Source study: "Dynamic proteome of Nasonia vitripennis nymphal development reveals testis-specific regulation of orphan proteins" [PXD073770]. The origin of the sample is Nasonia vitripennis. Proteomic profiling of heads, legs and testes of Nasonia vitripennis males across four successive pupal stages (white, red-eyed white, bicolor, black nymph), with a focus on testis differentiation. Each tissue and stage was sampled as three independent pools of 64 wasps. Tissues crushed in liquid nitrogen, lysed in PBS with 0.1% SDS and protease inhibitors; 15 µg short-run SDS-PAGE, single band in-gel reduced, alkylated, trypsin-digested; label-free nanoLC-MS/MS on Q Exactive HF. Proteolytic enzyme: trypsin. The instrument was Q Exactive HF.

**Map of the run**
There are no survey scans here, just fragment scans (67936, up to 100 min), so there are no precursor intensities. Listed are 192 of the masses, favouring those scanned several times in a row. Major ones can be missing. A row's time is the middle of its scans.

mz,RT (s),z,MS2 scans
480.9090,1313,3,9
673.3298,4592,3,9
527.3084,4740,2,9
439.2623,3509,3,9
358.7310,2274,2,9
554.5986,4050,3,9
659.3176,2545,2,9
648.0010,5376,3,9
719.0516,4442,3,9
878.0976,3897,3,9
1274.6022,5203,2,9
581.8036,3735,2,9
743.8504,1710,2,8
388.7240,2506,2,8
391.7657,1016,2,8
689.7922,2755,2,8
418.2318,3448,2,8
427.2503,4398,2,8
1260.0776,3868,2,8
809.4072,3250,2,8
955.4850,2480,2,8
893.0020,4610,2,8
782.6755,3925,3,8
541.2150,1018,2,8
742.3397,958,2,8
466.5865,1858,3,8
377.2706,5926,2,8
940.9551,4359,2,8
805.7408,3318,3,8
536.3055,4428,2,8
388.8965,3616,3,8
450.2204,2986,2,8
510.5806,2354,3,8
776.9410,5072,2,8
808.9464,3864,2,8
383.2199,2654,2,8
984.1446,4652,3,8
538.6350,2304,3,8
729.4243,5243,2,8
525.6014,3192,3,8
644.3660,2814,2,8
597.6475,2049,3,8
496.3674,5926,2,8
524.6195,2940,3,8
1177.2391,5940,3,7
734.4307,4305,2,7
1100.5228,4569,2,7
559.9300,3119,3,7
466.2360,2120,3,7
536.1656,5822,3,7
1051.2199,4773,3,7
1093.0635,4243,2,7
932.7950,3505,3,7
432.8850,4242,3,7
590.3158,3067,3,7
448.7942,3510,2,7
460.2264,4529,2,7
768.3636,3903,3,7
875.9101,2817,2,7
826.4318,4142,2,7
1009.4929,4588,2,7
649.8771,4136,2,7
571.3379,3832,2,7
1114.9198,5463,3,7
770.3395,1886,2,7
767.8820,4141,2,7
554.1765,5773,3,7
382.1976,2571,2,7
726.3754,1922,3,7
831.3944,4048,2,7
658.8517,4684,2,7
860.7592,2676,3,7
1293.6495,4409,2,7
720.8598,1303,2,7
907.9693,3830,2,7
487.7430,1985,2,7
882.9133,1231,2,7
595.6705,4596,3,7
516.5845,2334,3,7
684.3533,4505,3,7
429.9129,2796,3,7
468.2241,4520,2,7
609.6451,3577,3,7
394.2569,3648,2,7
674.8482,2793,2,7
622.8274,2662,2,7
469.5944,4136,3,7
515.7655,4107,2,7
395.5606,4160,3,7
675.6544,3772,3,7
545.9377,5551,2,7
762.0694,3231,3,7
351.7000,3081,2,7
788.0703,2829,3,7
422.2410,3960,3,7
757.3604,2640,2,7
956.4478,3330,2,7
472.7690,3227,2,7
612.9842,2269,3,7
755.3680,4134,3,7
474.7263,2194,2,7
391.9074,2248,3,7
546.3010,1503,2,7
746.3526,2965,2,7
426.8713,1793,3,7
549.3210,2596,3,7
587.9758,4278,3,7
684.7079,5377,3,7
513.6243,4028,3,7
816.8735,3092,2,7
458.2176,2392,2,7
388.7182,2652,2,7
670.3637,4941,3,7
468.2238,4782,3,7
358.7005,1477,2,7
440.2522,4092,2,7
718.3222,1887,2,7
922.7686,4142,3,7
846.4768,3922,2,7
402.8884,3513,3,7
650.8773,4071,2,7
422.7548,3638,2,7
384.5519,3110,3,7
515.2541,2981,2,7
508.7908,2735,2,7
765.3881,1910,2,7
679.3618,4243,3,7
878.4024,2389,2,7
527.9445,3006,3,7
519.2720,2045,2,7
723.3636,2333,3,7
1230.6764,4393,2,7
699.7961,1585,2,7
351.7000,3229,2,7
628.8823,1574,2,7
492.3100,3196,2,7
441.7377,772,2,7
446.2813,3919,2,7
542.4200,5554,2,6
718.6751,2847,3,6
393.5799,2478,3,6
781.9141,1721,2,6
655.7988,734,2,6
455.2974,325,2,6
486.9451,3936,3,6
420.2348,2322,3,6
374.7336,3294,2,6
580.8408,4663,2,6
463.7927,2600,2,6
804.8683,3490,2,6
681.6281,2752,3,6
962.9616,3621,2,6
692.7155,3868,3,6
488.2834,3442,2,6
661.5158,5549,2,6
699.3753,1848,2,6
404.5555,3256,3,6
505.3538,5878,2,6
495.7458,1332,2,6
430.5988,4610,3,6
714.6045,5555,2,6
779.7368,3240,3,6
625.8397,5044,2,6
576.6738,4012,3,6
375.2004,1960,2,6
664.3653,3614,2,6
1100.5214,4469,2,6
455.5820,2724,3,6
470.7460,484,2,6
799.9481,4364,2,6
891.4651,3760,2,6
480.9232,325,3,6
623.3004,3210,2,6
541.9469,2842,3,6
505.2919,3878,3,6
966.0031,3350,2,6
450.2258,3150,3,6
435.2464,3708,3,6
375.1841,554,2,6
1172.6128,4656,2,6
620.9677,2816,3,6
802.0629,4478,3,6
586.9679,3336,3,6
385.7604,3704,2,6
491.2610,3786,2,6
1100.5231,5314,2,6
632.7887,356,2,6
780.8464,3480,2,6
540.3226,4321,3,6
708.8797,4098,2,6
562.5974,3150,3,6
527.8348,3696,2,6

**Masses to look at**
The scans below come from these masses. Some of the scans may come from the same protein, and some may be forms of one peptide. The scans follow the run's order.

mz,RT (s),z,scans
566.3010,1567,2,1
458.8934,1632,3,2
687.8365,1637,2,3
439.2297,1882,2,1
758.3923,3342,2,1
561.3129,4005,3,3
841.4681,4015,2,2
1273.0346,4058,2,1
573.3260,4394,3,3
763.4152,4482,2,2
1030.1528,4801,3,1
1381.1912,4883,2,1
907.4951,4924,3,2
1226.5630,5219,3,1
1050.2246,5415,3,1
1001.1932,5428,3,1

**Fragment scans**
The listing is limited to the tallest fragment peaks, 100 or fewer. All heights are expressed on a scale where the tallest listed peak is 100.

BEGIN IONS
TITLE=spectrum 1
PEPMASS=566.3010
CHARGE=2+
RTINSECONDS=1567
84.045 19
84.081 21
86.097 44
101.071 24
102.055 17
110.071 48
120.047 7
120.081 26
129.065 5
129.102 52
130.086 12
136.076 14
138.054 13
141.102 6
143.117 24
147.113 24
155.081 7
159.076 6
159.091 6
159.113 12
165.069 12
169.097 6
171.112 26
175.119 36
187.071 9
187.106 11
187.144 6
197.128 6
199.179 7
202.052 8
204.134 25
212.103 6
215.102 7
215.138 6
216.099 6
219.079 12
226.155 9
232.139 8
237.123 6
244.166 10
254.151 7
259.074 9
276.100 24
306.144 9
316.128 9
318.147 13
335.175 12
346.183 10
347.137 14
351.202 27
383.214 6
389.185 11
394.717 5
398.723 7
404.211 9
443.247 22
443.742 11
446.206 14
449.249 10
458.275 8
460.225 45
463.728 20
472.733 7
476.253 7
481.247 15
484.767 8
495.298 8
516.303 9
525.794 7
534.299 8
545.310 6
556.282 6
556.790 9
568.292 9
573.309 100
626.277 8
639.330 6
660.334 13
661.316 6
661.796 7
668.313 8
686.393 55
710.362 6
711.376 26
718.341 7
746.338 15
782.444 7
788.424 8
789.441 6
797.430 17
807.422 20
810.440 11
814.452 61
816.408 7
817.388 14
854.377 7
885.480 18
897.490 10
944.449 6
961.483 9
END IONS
Fragment ions: 175.119 (y1 +R); 232.139 (y2 +G); 346.183 (y3 +N); 460.225 (y4 +N); 573.309 (y5 +L); 686.393 (y6 +I); 814.452 (y7 +Q); 961.483 (y8 +M(+15.99)); 481.247 (y8^2); 171.112 (b2 +VA); 318.147 (b3 +M(+15.99)); 446.206 (b4 +Q); 556.282 (y5-NH3); 797.430 (y7-NH3); 897.490 (y8-CH4SO); 449.249 (y8-CH4SO^2); 472.733 (y8-NH3^2); 254.151 (b3-CH4SO); 143.117 (a2); 534.299 (p-CH4SO^2); 347.137 (internal AM(+15.99)Q); 389.185 (internal M(+15.99)QI); 84.045 (imm(Q-NH3)); 86.097 (imm(L/I)); 101.071 (imm(Q))
ID: VAM(+15.99)QILNNGR - 0.99

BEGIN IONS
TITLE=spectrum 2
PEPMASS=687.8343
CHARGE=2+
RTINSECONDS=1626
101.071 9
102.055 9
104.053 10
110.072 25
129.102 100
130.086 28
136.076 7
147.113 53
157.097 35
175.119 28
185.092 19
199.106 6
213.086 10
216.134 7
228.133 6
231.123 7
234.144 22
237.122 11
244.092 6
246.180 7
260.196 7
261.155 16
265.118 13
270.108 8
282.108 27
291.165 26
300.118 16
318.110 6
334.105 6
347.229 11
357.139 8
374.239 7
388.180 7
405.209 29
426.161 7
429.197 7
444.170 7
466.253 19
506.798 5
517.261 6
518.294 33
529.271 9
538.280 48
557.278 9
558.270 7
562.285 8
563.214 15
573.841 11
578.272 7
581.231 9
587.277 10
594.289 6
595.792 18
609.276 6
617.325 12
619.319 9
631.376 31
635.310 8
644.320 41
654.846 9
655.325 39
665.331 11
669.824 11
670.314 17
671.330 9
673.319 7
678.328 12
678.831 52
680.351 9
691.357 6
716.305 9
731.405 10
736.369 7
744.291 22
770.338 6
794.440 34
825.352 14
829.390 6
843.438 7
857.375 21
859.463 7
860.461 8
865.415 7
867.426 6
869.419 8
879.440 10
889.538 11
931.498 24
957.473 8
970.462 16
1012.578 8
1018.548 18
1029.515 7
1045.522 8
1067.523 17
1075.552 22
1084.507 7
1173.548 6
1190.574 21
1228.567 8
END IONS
Fragment ions: 147.113 (y1 +K); 234.144 (y2 +S); 291.165 (y3 +G); 405.209 (y4 +N); 518.294 (y5 +L); 631.376 (y6 +I); 794.440 (y7 +Y); 931.498 (y8 +H); 466.253 (y8^2); 1075.552 (y10 +GS); 538.280 (y10^2); 1190.574 (y11 +D); 595.792 (y11^2); 644.320 (y12^2 +P); 185.092 (b2 +SP); 300.118 (b3 +D); 357.139 (b4 +G); 444.170 (b5 +S); 581.231 (b6 +H); 744.291 (b7 +Y); 857.375 (b8 +I); 429.197 (b8^2); 970.462 (b9 +L); 1084.507 (b10 +N); 1228.567 (b12 +GS); 129.102 (y1-H2O); 130.086 (y1-NH3); 216.134 (y2-H2O); 388.180 (y4-NH3); 529.271 (y10-H2O^2); 1173.548 (y11-NH3); 587.277 (y11-NH3^2); 635.310 (y12-H2O^2); 282.108 (b3-H2O); 426.161 (b5-H2O); 157.097 (a2); 678.831 (p-H2O^2); 213.086 (internal PD); 228.133 (internal LN); 270.108 (internal PDG); 110.072 (imm(H)); 136.076 (imm(Y))
ID: SPDGSHYILNGSK - 0.99

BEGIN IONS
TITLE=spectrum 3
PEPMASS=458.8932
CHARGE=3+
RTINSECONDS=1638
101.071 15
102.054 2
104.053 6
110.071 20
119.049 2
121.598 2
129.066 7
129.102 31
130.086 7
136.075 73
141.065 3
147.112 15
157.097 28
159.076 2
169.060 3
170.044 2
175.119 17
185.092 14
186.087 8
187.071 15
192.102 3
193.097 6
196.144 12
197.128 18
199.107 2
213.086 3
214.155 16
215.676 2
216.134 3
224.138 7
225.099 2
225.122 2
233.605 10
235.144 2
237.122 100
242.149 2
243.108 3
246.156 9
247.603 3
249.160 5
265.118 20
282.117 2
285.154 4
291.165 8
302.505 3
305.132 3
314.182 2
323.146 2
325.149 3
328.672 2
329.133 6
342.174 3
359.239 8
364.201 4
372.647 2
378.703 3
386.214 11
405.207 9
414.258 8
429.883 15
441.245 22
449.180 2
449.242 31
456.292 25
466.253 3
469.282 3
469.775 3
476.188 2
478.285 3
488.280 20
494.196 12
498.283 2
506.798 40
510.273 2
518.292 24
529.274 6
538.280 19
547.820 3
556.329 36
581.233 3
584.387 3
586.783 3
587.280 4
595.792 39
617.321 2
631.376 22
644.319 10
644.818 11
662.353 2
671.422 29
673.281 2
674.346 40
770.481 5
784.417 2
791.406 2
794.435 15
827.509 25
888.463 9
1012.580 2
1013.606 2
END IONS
The same neutral mass as scan 2, in a different charge state and at about the same time. The peaks in common include that scan's y4, y5, y6, y7, y8^2, y10^2, y11^2 and y12^2.
Fragment ions: 147.112 (y1 +K); 291.165 (y3 +GS); 405.207 (y4 +N); 518.292 (y5 +L); 631.376 (y6 +I); 794.435 (y7 +Y); 466.253 (y8^2 +H); 538.280 (y10^2 +GS); 595.792 (y11^2 +D); 644.319 (y12^2 +P); 429.883 (y12^3); 185.092 (b2 +SP); 581.233 (b6); 372.647 (b7^2 +Y); 129.102 (y1-H2O); 130.086 (y1-NH3); 216.134 (y2-H2O); 529.274 (y10-H2O^2); 586.783 (y11-H2O^2); 587.280 (y11-NH3^2); 282.117 (b6-H2O^2); 157.097 (a2); 285.154 (internal LNG); 494.196 (internal PDGSH); 110.071 (imm(H)); 136.075 (imm(Y)); 644.818 (y12^2+i)
ID: SPDGSHYILNGSK - 0.99

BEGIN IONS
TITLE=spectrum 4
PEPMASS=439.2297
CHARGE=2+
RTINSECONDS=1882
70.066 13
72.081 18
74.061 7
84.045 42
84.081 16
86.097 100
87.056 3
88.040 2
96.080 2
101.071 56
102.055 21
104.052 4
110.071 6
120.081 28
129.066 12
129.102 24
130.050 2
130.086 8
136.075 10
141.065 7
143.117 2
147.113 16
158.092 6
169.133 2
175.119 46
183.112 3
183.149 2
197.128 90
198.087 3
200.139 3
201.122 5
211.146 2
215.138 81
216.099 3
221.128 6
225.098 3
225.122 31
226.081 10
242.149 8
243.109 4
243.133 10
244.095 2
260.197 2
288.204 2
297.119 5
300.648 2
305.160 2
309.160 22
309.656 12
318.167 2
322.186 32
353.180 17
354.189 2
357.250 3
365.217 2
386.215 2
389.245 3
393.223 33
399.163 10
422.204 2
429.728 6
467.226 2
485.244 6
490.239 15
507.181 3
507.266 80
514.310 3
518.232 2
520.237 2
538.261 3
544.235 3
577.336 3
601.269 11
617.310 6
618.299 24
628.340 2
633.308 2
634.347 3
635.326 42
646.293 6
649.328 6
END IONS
Fragment ions: 175.119 (y1 +R); 322.186 (y2 +F); 393.223 (y3 +A); 507.266 (y4 +N); 635.326 (y5 +Q); 318.167 (y5^2); 243.133 (b2 +EL); 158.092 (y1-NH3); 305.160 (y2-NH3); 490.239 (y4-NH3); 618.299 (y5-NH3); 309.656 (y5-NH3^2); 225.122 (b2-H2O); 353.180 (b3-H2O); 467.226 (b4-H2O); 538.261 (b5-H2O); 102.055 (a1); 215.138 (a2); 242.149 (internal LQ); 243.109 (internal QN); 84.045 (imm(E-H2O)); 86.097 (imm(L/I)); 87.056 (imm(N)); 101.071 (imm(Q)); 120.081 (imm(F))
ID: ELQNAFR - 0.99

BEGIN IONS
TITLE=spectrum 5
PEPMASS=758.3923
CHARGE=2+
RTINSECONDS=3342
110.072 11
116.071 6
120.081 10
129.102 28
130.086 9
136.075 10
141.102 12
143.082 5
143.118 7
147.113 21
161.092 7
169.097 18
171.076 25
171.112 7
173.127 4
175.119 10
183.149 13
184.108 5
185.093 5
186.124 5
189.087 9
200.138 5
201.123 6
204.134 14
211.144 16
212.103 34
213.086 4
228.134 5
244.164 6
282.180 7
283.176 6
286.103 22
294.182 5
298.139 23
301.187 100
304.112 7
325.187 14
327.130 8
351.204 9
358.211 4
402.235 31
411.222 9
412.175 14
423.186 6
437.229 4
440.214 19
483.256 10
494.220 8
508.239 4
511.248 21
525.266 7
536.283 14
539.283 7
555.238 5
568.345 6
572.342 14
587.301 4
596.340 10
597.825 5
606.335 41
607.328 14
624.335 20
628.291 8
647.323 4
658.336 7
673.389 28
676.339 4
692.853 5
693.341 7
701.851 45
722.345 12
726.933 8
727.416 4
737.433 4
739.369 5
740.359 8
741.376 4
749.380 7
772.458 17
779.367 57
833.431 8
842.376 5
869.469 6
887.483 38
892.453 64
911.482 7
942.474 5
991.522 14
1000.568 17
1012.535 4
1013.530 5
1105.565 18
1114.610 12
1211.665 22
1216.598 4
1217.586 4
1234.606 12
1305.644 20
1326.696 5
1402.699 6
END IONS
Fragment ions: 147.113 (y1 +K); 294.182 (y2 +F); 351.204 (y3 +G); 536.283 (y5 +GQ); 722.345 (y7 +GE); 779.367 (y8 +G); 892.453 (y9 +L); 991.522 (y10 +V); 1105.565 (y11 +N); 1234.606 (y12 +E); 1305.644 (y13 +A); 1402.699 (y14 +P); 701.851 (y14^2); 211.144 (b2 +IP); 282.180 (b3 +A); 411.222 (b4 +E); 525.266 (b5 +N); 624.335 (b6 +V); 129.102 (y1-H2O); 130.086 (y1-NH3); 1216.598 (y12-H2O); 1217.586 (y12-NH3); 692.853 (y14-H2O^2); 693.341 (y14-NH3^2); 508.239 (b5-NH3); 183.149 (a2); 596.340 (a6); 228.134 (internal LGG); 298.139 (internal PAE); 511.248 (internal PAENV); 120.081 (imm(F))
ID: IPAENVLGGEGQGFK - 0.99
Likely interfering peptide: STDPNLDVTGLTPGK (2+), giving 189.087 (b2); 204.134 (y2); 301.187 (y3); 304.112 (b3); 402.235 (y4); 572.342 (y6); 628.291 (b6); 673.389 (y7); 772.458 (y8); 887.483 (y9); 1000.568 (y10); 1114.610 (y11); 1211.665 (y12); 1326.696 (y13)

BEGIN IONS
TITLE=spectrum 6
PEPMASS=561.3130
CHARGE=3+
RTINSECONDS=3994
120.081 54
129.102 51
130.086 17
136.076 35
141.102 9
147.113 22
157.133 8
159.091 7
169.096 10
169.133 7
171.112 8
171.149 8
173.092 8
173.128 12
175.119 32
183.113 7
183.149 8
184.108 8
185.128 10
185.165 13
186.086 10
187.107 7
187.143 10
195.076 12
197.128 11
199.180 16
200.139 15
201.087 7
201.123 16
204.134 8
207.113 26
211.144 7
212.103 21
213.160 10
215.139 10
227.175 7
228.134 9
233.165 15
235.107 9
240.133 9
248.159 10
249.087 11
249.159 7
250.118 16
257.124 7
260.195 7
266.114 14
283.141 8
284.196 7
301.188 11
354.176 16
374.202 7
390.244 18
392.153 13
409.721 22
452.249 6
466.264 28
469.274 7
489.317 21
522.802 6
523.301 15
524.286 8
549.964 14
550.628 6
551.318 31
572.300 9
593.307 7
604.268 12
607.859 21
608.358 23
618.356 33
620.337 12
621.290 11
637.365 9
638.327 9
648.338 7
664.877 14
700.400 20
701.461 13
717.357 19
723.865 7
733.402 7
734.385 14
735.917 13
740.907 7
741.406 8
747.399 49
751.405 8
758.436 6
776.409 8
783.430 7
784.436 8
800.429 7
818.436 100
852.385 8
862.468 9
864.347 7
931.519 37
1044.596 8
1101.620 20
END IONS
Fragment ions: 175.119 (y1 +R); 390.244 (y3 +SK); 489.317 (y4 +V); 618.356 (y5 +E); 747.399 (y6 +E); 374.202 (y6^2); 818.436 (y7 +A); 409.721 (y7^2); 931.519 (y8 +I); 466.264 (y8^2); 1044.596 (y9 +L); 522.802 (y9^2); 1101.620 (y10 +G); 551.318 (y10^2); 607.859 (y11^2 +L); 664.877 (y12^2 +N); 700.400 (y13^2 +A); 735.917 (y14^2 +A); 784.436 (y15^2 +P); 523.301 (y15^3); 212.103 (b2 +NP); 283.141 (b3 +A); 354.176 (b4 +A); 638.327 (b7 +NLG); 751.405 (b8 +L); 800.429 (y7-H2O); 195.076 (b2-NH3); 266.114 (b3-NH3); 621.290 (b7-NH3); 733.402 (b8-H2O); 734.385 (b8-NH3); 184.108 (a2); 141.102 (internal PA-CO); 157.133 (internal IA-CO); 169.096 (internal PA); 171.112 (internal LG); 173.092 (internal AE-CO); 185.128 (internal IA); 186.086 (internal AN); 187.107 (internal VS); 199.180 (internal LI-CO); 200.139 (internal NL-CO); 201.087 (internal AE); 227.175 (internal LI); 228.134 (internal NL); 240.133 (internal PAA); 257.124 (internal AAN); 284.196 (internal LGL); 524.286 (internal PAANLG); 608.358 (y11^2+i)
ID: NPAANLGLIAEEVSKR - 0.99

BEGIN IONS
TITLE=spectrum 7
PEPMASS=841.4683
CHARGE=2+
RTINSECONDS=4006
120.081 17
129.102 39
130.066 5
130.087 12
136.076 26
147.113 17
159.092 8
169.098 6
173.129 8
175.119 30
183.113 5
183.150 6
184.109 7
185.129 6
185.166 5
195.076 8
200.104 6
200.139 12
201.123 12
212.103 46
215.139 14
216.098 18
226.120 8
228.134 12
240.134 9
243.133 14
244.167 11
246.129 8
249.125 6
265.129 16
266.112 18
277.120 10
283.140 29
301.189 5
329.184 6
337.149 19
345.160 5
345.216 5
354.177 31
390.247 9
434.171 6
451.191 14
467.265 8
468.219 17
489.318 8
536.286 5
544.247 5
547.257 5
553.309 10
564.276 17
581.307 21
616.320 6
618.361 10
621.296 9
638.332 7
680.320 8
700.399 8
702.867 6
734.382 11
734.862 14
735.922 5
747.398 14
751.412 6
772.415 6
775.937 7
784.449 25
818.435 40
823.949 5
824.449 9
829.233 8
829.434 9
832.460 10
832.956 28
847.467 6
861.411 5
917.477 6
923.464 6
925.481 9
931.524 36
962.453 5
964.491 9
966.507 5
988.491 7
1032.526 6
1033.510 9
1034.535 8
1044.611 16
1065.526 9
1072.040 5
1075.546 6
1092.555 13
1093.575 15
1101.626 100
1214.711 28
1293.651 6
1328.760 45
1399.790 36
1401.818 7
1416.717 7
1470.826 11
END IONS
Same neutral mass as scan 6, in a different charge state and at about the same time. Recurring here: scan 6's y6, y7, y8, y9, y10, y13^2, y14^2 and y15^2.
Fragment ions: 175.119 (y1 +R); 390.247 (y3 +SK); 489.318 (y4 +V); 618.361 (y5 +E); 747.398 (y6 +E); 818.435 (y7 +A); 931.524 (y8 +I); 1044.611 (y9 +L); 1101.626 (y10 +G); 1214.711 (y11 +L); 1328.760 (y12 +N); 1399.790 (y13 +A); 700.399 (y13^2); 1470.826 (y14 +A); 735.922 (y14^2); 784.449 (y15^2 +P); 212.103 (b2 +NP); 283.140 (b3 +A); 354.177 (b4 +A); 468.219 (b5 +N); 581.307 (b6 +L); 638.332 (b7 +G); 751.412 (b8 +L); 775.937 (y15-NH3^2); 195.076 (b2-NH3); 265.129 (b3-H2O); 266.112 (b3-NH3); 337.149 (b4-NH3); 451.191 (b5-NH3); 564.276 (b6-NH3); 621.296 (b7-NH3); 734.382 (b8-NH3); 847.467 (b9-NH3); 184.109 (a2); 553.309 (a6); 832.460 (p-H2O^2); 832.956 (p-NH3^2); 169.098 (internal PA); 185.129 (internal IA); 200.139 (internal NL-CO); 228.134 (internal NL); 240.134 (internal PAA); 467.265 (internal PAANL)
ID: NPAANLGLIAEEVSKR - 0.99

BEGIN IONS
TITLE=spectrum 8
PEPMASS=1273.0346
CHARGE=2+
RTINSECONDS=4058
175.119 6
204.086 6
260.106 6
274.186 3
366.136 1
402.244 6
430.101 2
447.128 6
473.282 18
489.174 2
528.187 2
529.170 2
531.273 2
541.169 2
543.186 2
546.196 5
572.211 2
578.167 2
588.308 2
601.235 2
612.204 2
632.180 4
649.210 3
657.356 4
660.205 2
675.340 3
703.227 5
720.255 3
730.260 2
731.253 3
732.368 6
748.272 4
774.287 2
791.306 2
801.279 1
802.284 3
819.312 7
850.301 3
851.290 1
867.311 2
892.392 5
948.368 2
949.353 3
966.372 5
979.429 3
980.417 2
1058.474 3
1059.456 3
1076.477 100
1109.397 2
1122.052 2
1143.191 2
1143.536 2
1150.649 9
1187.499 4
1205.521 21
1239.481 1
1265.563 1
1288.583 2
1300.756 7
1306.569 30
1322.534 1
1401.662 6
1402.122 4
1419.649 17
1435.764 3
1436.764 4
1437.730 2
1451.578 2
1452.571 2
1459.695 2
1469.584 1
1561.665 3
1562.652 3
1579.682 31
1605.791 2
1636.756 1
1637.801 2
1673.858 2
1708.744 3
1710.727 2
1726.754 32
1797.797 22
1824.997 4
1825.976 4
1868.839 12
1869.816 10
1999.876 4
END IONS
Fragment ions: 175.119 (y1 +R); 274.186 (y2 +V); 402.244 (y4 +GA); 473.282 (y5 +A); 588.308 (y6 +D); 675.340 (y7 +S); 732.368 (y8 +G); 892.392 (y9 +C(+57.02)); 979.429 (y10 +S); 1076.477 (y11 +P); 1205.521 (y12 +E); 1306.569 (y13 +T); 1419.649 (y14 +L); 1579.682 (y15 +C(+57.02)); 1726.754 (y16 +F); 1797.797 (y17 +A); 1868.839 (y18 +A); 1999.876 (y19 +M); 260.106 (b2 +VC(+57.02)); 546.196 (b5 +NGD); 748.272 (b7 +MA); 819.312 (b8 +A); 966.372 (b9 +F); 1469.584 (b13); 1058.474 (y11-H2O); 1059.456 (y11-NH3); 1187.499 (y12-H2O); 1561.665 (y15-H2O); 1562.652 (y15-NH3); 1708.744 (y16-H2O); 528.187 (b5-H2O); 529.170 (b5-NH3); 660.205 (b6-NH3); 730.260 (b7-H2O); 731.253 (b7-NH3); 802.284 (b8-NH3); 948.368 (b9-H2O); 949.353 (b9-NH3); 1322.534 (b12-H2O); 1451.578 (b13-H2O); 447.128 (internal C(+57.02)NGD); 489.174 (internal PSC(+57.02)GS); 1452.571 (b13-H2O+i)
ID: VC(+57.02)NGDMAAFC(+57.02)LTEPSC(+57.02)GSDAGAVR - 0.99

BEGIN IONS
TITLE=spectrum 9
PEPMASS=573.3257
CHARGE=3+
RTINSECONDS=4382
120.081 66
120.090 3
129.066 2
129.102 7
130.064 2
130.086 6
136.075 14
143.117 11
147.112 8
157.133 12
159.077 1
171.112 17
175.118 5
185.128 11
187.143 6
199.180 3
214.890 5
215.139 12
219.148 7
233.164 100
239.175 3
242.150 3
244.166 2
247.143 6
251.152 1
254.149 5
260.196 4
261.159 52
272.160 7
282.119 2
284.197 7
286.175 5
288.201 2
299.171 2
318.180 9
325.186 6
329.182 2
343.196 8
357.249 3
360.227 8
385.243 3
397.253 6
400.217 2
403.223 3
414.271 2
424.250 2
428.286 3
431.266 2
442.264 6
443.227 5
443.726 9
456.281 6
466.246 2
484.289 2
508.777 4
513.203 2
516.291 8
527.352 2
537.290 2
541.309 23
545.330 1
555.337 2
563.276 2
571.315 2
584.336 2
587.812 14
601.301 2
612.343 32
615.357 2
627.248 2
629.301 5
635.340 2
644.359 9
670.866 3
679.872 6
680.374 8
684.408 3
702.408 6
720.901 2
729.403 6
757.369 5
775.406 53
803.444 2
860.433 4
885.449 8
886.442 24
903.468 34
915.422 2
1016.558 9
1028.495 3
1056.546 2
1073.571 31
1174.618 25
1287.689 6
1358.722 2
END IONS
Fragment ions: 147.112 (y1 +K); 260.196 (y2 +L); 397.253 (y3 +H); 484.289 (y4 +S); 541.309 (y5 +G); 612.343 (y6 +A); 775.406 (y7 +Y); 903.468 (y8 +Q); 1016.558 (y9 +I); 508.777 (y9^2); 1073.571 (y10 +G); 537.290 (y10^2); 1174.618 (y11 +T); 587.812 (y11^2); 1287.689 (y12 +L); 644.359 (y12^2); 1358.722 (y13 +A); 679.872 (y13^2); 729.403 (y14^2 +V); 261.159 (b2 +LF); 360.227 (b3 +V); 431.266 (b4 +A); 702.408 (b7 +LTG); 129.102 (y1-H2O); 130.086 (y1-NH3); 885.449 (y8-H2O); 886.442 (y8-NH3); 443.227 (y8-H2O^2); 443.726 (y8-NH3^2); 1056.546 (y10-NH3); 635.340 (y12-H2O^2); 670.866 (y13-H2O^2); 720.901 (y14-NH3^2); 684.408 (b7-H2O); 233.164 (a2); 129.066 (internal AG); 143.117 (internal VA-CO); 157.133 (internal AL-CO); 159.077 (internal TG); 171.112 (internal VA); 185.128 (internal AL); 187.143 (internal LT-CO); 215.139 (internal LT); 219.148 (internal FV-CO); 242.150 (internal IQ); 247.143 (internal FV); 251.152 (internal HL); 254.149 (internal LTG-H2O); 272.160 (internal LTG); 282.119 (internal GSH); 284.197 (internal VAL); 286.175 (internal ALT); 299.171 (internal GIQ); 318.180 (internal FVA); 343.196 (internal ALTG); 385.243 (internal VALT); 400.217 (internal TGIQ); 120.081 (imm(F)); 136.075 (imm(Y)); 680.374 (y13^2+i)
ID: LFVALTGIQYAGSHLK - 0.99

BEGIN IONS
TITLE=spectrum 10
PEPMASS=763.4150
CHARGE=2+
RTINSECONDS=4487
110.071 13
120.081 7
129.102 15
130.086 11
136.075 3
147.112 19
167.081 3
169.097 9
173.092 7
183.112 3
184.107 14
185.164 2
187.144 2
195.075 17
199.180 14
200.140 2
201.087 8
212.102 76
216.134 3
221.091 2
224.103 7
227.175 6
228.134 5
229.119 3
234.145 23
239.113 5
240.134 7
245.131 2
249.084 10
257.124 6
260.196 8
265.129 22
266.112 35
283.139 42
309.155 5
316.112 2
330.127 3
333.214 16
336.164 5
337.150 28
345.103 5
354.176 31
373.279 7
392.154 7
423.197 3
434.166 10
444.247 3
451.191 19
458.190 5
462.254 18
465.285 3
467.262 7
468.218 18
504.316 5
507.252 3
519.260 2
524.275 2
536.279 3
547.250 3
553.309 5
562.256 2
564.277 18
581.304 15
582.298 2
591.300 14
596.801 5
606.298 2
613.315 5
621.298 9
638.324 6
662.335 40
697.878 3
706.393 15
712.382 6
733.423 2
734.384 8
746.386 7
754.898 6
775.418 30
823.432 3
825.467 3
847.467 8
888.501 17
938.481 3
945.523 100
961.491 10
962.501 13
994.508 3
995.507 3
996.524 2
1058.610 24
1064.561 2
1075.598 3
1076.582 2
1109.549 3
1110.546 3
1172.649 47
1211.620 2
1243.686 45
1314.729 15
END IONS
Compared with scan 6, the neutral mass is about 156.10 Da lighter. Shared peaks include that scan's b2, b3, b4 and b7. Moved by the same mass: that scan's y3 to 234.145 (y2 here), y4 to 333.214 (y3 here), y5 to 462.254 (y4 here), y6 to 591.300 (y5 here), y7 to 662.335 (y6 here).
Fragment ions: 147.112 (y1 +K); 234.145 (y2 +S); 333.214 (y3 +V); 462.254 (y4 +E); 591.300 (y5 +E); 662.335 (y6 +A); 775.418 (y7 +I); 888.501 (y8 +L); 945.523 (y9 +G); 1058.610 (y10 +L); 1172.649 (y11 +N); 1243.686 (y12 +A); 1314.729 (y13 +A); 706.393 (y14^2 +P); 212.102 (b2 +NP); 283.139 (b3 +A); 354.176 (b4 +A); 468.218 (b5 +N); 581.304 (b6 +L); 638.324 (b7 +G); 129.102 (y1-H2O); 130.086 (y1-NH3); 216.134 (y2-H2O); 444.247 (y4-H2O); 697.878 (y14-NH3^2); 195.075 (b2-NH3); 265.129 (b3-H2O); 266.112 (b3-NH3); 336.164 (b4-H2O); 337.150 (b4-NH3); 451.191 (b5-NH3); 564.277 (b6-NH3); 621.298 (b7-NH3); 734.384 (b8-NH3); 847.467 (b9-NH3); 184.107 (a2); 553.309 (a6); 754.898 (p-NH3^2); 169.097 (internal PA); 173.092 (internal AE-CO); 199.180 (internal LI-CO); 200.140 (internal NL-CO); 201.087 (internal AE); 227.175 (internal LI); 228.134 (internal NL); 229.119 (internal EV); 240.134 (internal PAA); 257.124 (internal AAN); 330.127 (internal AEE); 467.262 (internal PAANL)
ID: NPAANLGLIAEEVSK - 0.99

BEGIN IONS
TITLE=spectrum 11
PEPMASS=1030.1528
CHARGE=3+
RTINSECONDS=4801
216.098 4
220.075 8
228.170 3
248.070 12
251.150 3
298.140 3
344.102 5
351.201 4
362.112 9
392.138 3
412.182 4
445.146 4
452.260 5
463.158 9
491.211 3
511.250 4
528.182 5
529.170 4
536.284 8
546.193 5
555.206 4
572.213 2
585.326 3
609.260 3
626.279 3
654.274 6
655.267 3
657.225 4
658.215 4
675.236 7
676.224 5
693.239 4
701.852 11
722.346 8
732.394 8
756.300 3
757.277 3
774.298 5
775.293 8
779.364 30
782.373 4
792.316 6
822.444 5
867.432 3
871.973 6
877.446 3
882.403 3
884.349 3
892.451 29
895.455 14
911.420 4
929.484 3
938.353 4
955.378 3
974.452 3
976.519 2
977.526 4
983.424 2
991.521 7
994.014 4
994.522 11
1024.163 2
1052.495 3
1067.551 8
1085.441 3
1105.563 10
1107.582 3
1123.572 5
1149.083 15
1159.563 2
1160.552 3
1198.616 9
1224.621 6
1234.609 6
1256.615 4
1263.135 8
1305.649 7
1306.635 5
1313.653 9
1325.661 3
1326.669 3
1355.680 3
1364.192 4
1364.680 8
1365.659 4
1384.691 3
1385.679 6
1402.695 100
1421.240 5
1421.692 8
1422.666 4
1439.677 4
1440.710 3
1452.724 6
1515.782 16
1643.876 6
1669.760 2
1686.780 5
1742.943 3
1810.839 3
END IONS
Compared with scan 5, the neutral mass is about 1572.67 Da heavier. Recurring here: scan 5's y8, y9, y10, y11, y12, y13, y14 and y14^2.
Fragment ions: 351.201 (y3 +GFK); 536.284 (y5 +GQ); 722.346 (y7 +GE); 779.364 (y8 +G); 892.451 (y9 +L); 991.521 (y10 +V); 1105.563 (y11 +N); 1234.609 (y12 +E); 1305.649 (y13 +A); 1402.695 (y14 +P); 701.852 (y14^2); 1515.782 (y15 +I); 1643.876 (y16 +K); 822.444 (y16^2); 1742.943 (y17 +V); 871.973 (y17^2); 929.484 (y18^2 +D); 994.014 (y19^2 +E); 1067.551 (y20^2 +F); 1149.083 (y21^2 +Y); 1198.616 (y22^2 +V); 1263.135 (y23^2 +E); 1313.653 (y24^2 +T); 1364.192 (y25^2 +T); 248.070 (b2 +C(+57.02)S); 362.112 (b3 +N); 463.158 (b4 +T); 693.239 (b6 +TE); 792.316 (b7 +V); 955.378 (b8 +Y); 1686.780 (b14); 1384.691 (y14-H2O); 1385.679 (y14-NH3); 1355.680 (y25-NH3^2); 344.102 (b3-H2O); 445.146 (b4-H2O); 546.193 (b5-H2O); 675.236 (b6-H2O); 676.224 (b6-NH3); 774.298 (b7-H2O); 775.293 (b7-NH3); 938.353 (b8-NH3); 1085.441 (b9-NH3); 1669.760 (b14-NH3); 220.075 (a2); 1024.163 (p-H2O^3); 216.098 (internal NT); 228.170 (internal VK); 298.140 (internal PAE); 412.182 (internal PAEN); 491.211 (internal FEDV); 511.250 (internal PAENV); 555.206 (internal YFED)
ID: C(+57.02)SNTTEVYFEDVKIPAENVLGGEGQGFK - 0.99

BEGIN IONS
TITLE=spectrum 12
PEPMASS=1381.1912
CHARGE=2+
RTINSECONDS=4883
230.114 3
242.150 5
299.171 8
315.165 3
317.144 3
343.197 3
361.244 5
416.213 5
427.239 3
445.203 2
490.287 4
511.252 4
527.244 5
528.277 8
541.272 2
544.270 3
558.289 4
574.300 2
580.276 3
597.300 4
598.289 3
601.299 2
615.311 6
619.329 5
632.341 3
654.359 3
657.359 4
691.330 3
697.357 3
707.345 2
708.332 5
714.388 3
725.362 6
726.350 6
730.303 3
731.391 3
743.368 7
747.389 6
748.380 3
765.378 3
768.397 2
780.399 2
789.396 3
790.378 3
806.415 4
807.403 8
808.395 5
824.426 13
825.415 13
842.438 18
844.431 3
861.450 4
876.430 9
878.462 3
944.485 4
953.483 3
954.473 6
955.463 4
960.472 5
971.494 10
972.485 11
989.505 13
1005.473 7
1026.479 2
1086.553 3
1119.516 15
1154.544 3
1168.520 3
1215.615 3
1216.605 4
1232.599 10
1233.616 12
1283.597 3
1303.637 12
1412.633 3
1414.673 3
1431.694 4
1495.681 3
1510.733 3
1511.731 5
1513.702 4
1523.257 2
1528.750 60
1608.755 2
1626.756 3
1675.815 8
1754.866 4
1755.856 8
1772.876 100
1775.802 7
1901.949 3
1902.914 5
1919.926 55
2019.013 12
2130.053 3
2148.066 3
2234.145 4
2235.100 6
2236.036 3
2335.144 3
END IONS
Fragment ions: 361.244 (y3 +TLK); 490.287 (y4 +E); 619.329 (y5 +E); 747.389 (y6 +Q); 876.430 (y7 +E); 1005.473 (y8 +E); 1119.516 (y9 +N); 1232.599 (y10 +L); 1303.637 (y11 +A); 1431.694 (y12 +Q); 1528.750 (y13 +P); 1675.815 (y14 +F); 1772.876 (y15 +P); 1919.926 (y16 +F); 960.472 (y16^2); 2019.013 (y17 +V); 2335.144 (y20 +TSQ); 299.171 (b3 +GQL); 528.277 (b5 +QT); 615.311 (b6 +S); 743.368 (b7 +Q); 842.438 (b8 +V); 989.505 (b9 +F); 1086.553 (b10 +P); 1233.616 (b11 +F); 1414.673 (y12-NH3); 707.345 (y12-H2O^2); 1510.733 (y13-H2O); 1511.731 (y13-NH3); 1754.866 (y15-H2O); 1755.856 (y15-NH3); 1902.914 (y16-NH3); 2130.053 (y18-NH3); 511.252 (b5-NH3); 597.300 (b6-H2O); 725.362 (b7-H2O); 824.426 (b8-H2O); 825.415 (b8-NH3); 971.494 (b9-H2O); 972.485 (b9-NH3); 1215.615 (b11-H2O); 1216.605 (b11-NH3); 230.114 (internal QT); 242.150 (internal QL); 315.165 (internal SQV); 317.144 (internal QTS); 343.197 (internal LQT); 416.213 (internal TSQV); 445.203 (internal QTSQ); 654.359 (internal PFPQAL)
ID: GQLQTSQVFPFPQALNEEQEETLK - 0.99

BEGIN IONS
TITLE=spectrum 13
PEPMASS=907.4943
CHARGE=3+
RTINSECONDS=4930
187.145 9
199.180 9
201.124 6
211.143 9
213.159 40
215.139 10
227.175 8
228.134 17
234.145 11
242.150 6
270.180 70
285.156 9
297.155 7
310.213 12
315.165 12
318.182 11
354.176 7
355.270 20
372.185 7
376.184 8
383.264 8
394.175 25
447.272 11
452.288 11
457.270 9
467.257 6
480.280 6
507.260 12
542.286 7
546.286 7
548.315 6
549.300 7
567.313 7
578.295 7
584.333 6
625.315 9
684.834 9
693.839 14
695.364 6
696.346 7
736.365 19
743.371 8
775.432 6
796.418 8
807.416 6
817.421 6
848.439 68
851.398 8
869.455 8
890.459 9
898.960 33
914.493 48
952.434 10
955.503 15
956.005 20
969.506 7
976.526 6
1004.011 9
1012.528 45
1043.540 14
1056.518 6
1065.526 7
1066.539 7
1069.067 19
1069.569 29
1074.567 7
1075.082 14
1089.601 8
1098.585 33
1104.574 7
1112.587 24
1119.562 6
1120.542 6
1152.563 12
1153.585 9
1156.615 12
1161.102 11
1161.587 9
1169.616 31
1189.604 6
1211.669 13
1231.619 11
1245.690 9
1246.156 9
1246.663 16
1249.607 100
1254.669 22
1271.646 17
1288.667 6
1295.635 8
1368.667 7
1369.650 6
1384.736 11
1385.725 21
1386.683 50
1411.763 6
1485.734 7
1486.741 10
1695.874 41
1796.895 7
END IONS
Fragment ions: 234.145 (y2 +SK); 394.175 (y3 +C(+57.02)); 507.260 (y4 +L); 578.295 (y5 +A); 736.365 (y7 +SA); 851.398 (y8 +D); 952.434 (y9 +T); 1065.526 (y10 +L); 1152.563 (y11 +S); 1249.607 (y12 +P); 625.315 (y12^2); 1386.683 (y13 +H); 693.839 (y13^2); 1485.734 (y14 +V); 743.371 (y14^2); 1695.874 (y16 +PL); 848.439 (y16^2); 1796.895 (y17 +T); 898.960 (y17^2); 955.503 (y18^2 +L); 1012.528 (y19^2 +N); 1069.067 (y20^2 +L); 1112.587 (y21^2 +S); 1169.616 (y22^2 +N); 1254.669 (y24^2 +GL); 213.159 (b2 +VI); 270.180 (b3 +G); 383.264 (b4 +L); 584.333 (b6 +NS); 1368.667 (y13-H2O); 1369.650 (y13-NH3); 684.834 (y13-H2O^2); 890.459 (y17-NH3^2); 1004.011 (y19-NH3^2); 1161.102 (y22-NH3^2); 1246.156 (y24-NH3^2); 480.280 (b5-NH3); 567.313 (b6-NH3); 355.270 (a4); 187.145 (internal LT-CO); 201.124 (internal SL); 211.143 (internal PL); 215.139 (internal LT); 228.134 (internal LN); 285.156 (internal GLN); 297.155 (internal LNS-H2O); 310.213 (internal PLV); 315.165 (internal LNS); 372.185 (internal GLNS); 447.272 (internal PLVH); 956.005 (y18^2+i); 1066.539 (y10+i); 1069.569 (y20^2+i); 1246.663 (y24-NH3^2+i); 1486.741 (y14+i)
ID: VIGLNSLNLTPLVHPSLTDSAALC(+57.02)SK - 0.99

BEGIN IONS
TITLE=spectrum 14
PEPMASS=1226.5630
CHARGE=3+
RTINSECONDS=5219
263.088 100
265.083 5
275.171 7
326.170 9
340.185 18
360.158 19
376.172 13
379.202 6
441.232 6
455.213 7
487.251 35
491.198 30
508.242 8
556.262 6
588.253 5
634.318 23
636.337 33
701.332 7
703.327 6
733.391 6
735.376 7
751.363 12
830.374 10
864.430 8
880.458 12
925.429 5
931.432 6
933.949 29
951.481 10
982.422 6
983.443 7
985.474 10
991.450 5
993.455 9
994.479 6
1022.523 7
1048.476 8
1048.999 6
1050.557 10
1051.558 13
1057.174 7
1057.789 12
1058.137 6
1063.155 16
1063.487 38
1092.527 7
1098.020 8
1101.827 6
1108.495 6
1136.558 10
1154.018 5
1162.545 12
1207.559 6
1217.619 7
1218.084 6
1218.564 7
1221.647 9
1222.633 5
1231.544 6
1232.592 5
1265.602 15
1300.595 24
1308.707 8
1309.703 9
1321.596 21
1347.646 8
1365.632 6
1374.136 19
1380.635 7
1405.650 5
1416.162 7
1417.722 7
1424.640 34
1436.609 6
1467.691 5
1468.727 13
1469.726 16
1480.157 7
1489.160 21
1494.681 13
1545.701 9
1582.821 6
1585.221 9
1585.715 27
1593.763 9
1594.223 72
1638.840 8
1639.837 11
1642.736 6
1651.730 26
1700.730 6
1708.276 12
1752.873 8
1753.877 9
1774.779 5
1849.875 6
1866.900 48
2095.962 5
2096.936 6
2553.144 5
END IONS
Fragment ions: 379.202 (y3 +TMK); 508.242 (y4 +E); 636.337 (y5 +K); 751.363 (y6 +D); 951.481 (y8 +SI); 1022.523 (y9 +A); 1136.558 (y10 +N); 1265.602 (y11 +E); 1380.635 (y12 +D); 1494.681 (y13 +N); 1866.900 (y16 +PFK); 933.949 (y16^2); 991.450 (y17^2 +D); 2095.962 (y18 +N); 1048.476 (y18^2); 1098.020 (y19^2 +V); 1162.545 (y20^2 +E); 1300.595 (y22^2 +FE); 1374.136 (y23^2 +F); 1424.640 (y24^2 +T); 1489.160 (y25^2 +E); 1545.701 (y26^2 +L); 1594.223 (y27^2 +P); 1651.730 (y28^2 +D); 1708.276 (y29^2 +I); 263.088 (b2 +MM); 376.172 (b3 +I); 491.198 (b4 +D); 588.253 (b5 +P); 701.332 (b6 +L); 830.374 (b7 +E); 931.432 (b8 +T); 1585.715 (b27^2); 1849.875 (y16-NH3); 925.429 (y16-NH3^2); 1154.018 (y20-NH3^2); 1218.564 (y21-NH3^2); 1365.632 (y23-NH3^2); 1416.162 (y24-NH3^2); 1480.157 (y25-H2O^2); 1585.221 (y27-H2O^2); 1642.736 (y28-H2O^2); 1207.559 (b10-H2O); 326.170 (internal IDP); 340.185 (internal PLE); 360.158 (internal MID); 441.232 (internal PLET); 455.213 (internal DPLE)
ID: MMIDPLETFFEEVNDPFKNDENASIDKETMK - 0.99

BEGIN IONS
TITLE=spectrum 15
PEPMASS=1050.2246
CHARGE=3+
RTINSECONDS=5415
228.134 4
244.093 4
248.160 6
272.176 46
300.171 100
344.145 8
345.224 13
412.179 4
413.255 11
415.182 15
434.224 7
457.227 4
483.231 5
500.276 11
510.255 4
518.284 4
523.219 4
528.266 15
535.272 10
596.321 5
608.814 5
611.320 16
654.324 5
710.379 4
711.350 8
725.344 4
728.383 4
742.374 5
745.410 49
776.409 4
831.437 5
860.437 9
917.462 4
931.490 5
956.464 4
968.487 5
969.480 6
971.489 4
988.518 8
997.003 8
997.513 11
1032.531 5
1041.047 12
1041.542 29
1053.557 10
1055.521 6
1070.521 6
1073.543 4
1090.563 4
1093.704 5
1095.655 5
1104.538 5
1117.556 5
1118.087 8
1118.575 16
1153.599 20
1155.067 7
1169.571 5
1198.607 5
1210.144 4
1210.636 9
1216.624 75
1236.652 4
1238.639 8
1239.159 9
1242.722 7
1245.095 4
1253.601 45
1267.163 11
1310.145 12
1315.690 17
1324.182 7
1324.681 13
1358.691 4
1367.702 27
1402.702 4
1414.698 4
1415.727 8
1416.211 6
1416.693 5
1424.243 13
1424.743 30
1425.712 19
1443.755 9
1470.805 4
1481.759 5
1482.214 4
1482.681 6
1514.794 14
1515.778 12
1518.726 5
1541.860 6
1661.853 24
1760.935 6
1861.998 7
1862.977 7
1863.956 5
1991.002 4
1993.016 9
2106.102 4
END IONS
Fragment ions: 248.160 (y2 +TK); 434.224 (y4 +GE); 535.272 (y5 +T); 745.410 (y7 +PI); 860.437 (y8 +D); 988.518 (y9 +K); 1216.624 (y11 +PM); 608.814 (y11^2); 1315.690 (y12 +V); 1443.755 (y13 +Q); 1514.794 (y14 +A); 1661.853 (y15 +F); 831.437 (y15^2); 1760.935 (y16 +V); 1861.998 (y17 +T); 931.490 (y17^2); 1993.016 (y18 +M); 997.003 (y18^2); 2106.102 (y19 +I); 1053.557 (y19^2); 1118.087 (y20^2 +E); 1153.599 (y21^2 +A); 1210.144 (y22^2 +L); 1238.639 (y23^2 +G); 1267.163 (y24^2 +G); 1324.182 (y25^2 +N); 1367.702 (y26^2 +S); 1424.243 (y27^2 +I); 300.171 (b2 +IW); 413.255 (b3 +I); 728.383 (b7); 1041.542 (b10 +LAE); 971.489 (y9-NH3); 1198.607 (y11-H2O); 1425.712 (y13-H2O); 1358.691 (y26-H2O^2); 1415.727 (y27-NH3^2); 596.321 (b5-H2O); 654.324 (b6-NH3); 711.350 (b7-NH3); 272.176 (a2); 228.134 (internal QV); 997.513 (y18^2+i); 1210.636 (y22^2+i); 1324.681 (y25^2+i); 1424.743 (y27^2+i)
ID: IWISNGGLAEIMTVFAQVPMKDPITGETK with an M+2 precursor - 0.99

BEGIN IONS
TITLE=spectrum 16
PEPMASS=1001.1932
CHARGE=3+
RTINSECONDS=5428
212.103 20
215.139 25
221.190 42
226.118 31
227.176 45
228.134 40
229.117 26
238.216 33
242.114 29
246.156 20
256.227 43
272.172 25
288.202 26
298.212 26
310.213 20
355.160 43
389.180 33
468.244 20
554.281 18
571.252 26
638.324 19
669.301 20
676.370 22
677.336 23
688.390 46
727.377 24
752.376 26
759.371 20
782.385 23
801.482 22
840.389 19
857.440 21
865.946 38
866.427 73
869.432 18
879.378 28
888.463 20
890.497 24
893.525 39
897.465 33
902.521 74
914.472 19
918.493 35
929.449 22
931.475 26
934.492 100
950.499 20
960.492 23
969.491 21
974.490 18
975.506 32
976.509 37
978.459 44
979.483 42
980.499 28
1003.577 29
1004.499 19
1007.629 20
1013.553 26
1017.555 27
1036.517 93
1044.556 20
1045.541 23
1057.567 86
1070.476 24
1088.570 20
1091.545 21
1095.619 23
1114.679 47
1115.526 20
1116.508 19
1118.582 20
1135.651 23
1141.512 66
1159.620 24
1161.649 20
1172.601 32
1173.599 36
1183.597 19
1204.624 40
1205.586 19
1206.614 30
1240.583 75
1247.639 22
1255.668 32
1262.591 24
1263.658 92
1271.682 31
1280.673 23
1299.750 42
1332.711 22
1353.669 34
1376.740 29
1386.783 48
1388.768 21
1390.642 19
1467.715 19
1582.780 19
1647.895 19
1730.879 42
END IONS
Fragment ions: 246.156 (y2 +AR); 638.324 (y5 +TQY); 752.376 (y6 +N); 866.427 (y7 +N); 979.483 (y8 +L); 1036.517 (y9 +G); 1206.614 (y11 +GL); 1263.658 (y12 +G); 1376.740 (y13 +L); 1730.879 (y16 +PQE); 865.946 (y16^2); 1173.599 (y22^2); 727.377 (b7); 931.475 (b9 +FG); 1044.556 (b10 +I); 1172.601 (b11 +Q); 1271.682 (b12 +V); 857.440 (y16-NH3^2); 228.134 (internal LGG); 355.160 (internal PQE); 468.244 (internal PQEL)
ID: ALWDLGAFGIQVPQELGGLGLNNTQYAR - 0.99

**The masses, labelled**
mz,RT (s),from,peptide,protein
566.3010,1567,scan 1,VAM(+15.99)QILNNGR,"Very long-chain specific acyl-CoA dehydrogenase, mitochondrial (A0A7M7G2G8)"
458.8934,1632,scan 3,SPDGSHYILNGSK,"Very long-chain specific acyl-CoA dehydrogenase, mitochondrial (A0A7M7G2G8)"
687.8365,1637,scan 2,SPDGSHYILNGSK,"Very long-chain specific acyl-CoA dehydrogenase, mitochondrial (A0A7M7G2G8)"
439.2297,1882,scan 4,ELQNAFR,"Very long-chain specific acyl-CoA dehydrogenase, mitochondrial (A0A7M7G2G8)"
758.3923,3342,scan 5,IPAENVLGGEGQGFK,"Very long-chain specific acyl-CoA dehydrogenase, mitochondrial (A0A7M7G2G8)"
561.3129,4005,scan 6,NPAANLGLIAEEVSKR,"Very long-chain specific acyl-CoA dehydrogenase, mitochondrial (A0A7M7G2G8)"
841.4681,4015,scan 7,NPAANLGLIAEEVSKR,"Very long-chain specific acyl-CoA dehydrogenase, mitochondrial (A0A7M7G2G8)"
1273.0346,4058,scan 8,VC(+57.02)NGDMAAFC(+57.02)LTEPSC(+57.02)GSDAGAVR,"Very long-chain specific acyl-CoA dehydrogenase, mitochondrial (A0A7M7G2G8)"
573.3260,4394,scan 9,LFVALTGIQYAGSHLK,"Very long-chain specific acyl-CoA dehydrogenase, mitochondrial (A0A7M7G2G8)"
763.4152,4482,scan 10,NPAANLGLIAEEVSK,"Very long-chain specific acyl-CoA dehydrogenase, mitochondrial (A0A7M7G2G8)"
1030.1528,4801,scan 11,C(+57.02)SNTTEVYFEDVKIPAENVLGGEGQGFK,"Very long-chain specific acyl-CoA dehydrogenase, mitochondrial (A0A7M7G2G8)"
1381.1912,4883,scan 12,GQLQTSQVFPFPQALNEEQEETLK,"Very long-chain specific acyl-CoA dehydrogenase, mitochondrial (A0A7M7G2G8)"
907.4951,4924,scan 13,VIGLNSLNLTPLVHPSLTDSAALC(+57.02)SK,"Very long-chain specific acyl-CoA dehydrogenase, mitochondrial (A0A7M7G2G8)"
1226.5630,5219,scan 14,MMIDPLETFFEEVNDPFKNDENASIDKETMK,"Very long-chain specific acyl-CoA dehydrogenase, mitochondrial (A0A7M7G2G8)"
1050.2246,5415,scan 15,IWISNGGLAEIMTVFAQVPMKDPITGETK with an M+2 precursor,"Very long-chain specific acyl-CoA dehydrogenase, mitochondrial (A0A7M7G2G8)"
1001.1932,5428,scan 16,ALWDLGAFGIQVPQELGGLGLNNTQYAR,"Very long-chain specific acyl-CoA dehydrogenase, mitochondrial (A0A7M7G2G8)"

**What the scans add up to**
- Scans 1, 2, 3, 4, 5, 6, 7, 8, 9, 10, 11, 12, 13, 14, 15 and 16: 14 peptides of Very long-chain specific acyl-CoA dehydrogenase, mitochondrial (A0A7M7G2G8). These scans cover residues 61-143, 186-209, 215-256, 284-321, 450-488 and 492-517 of its 633 residues.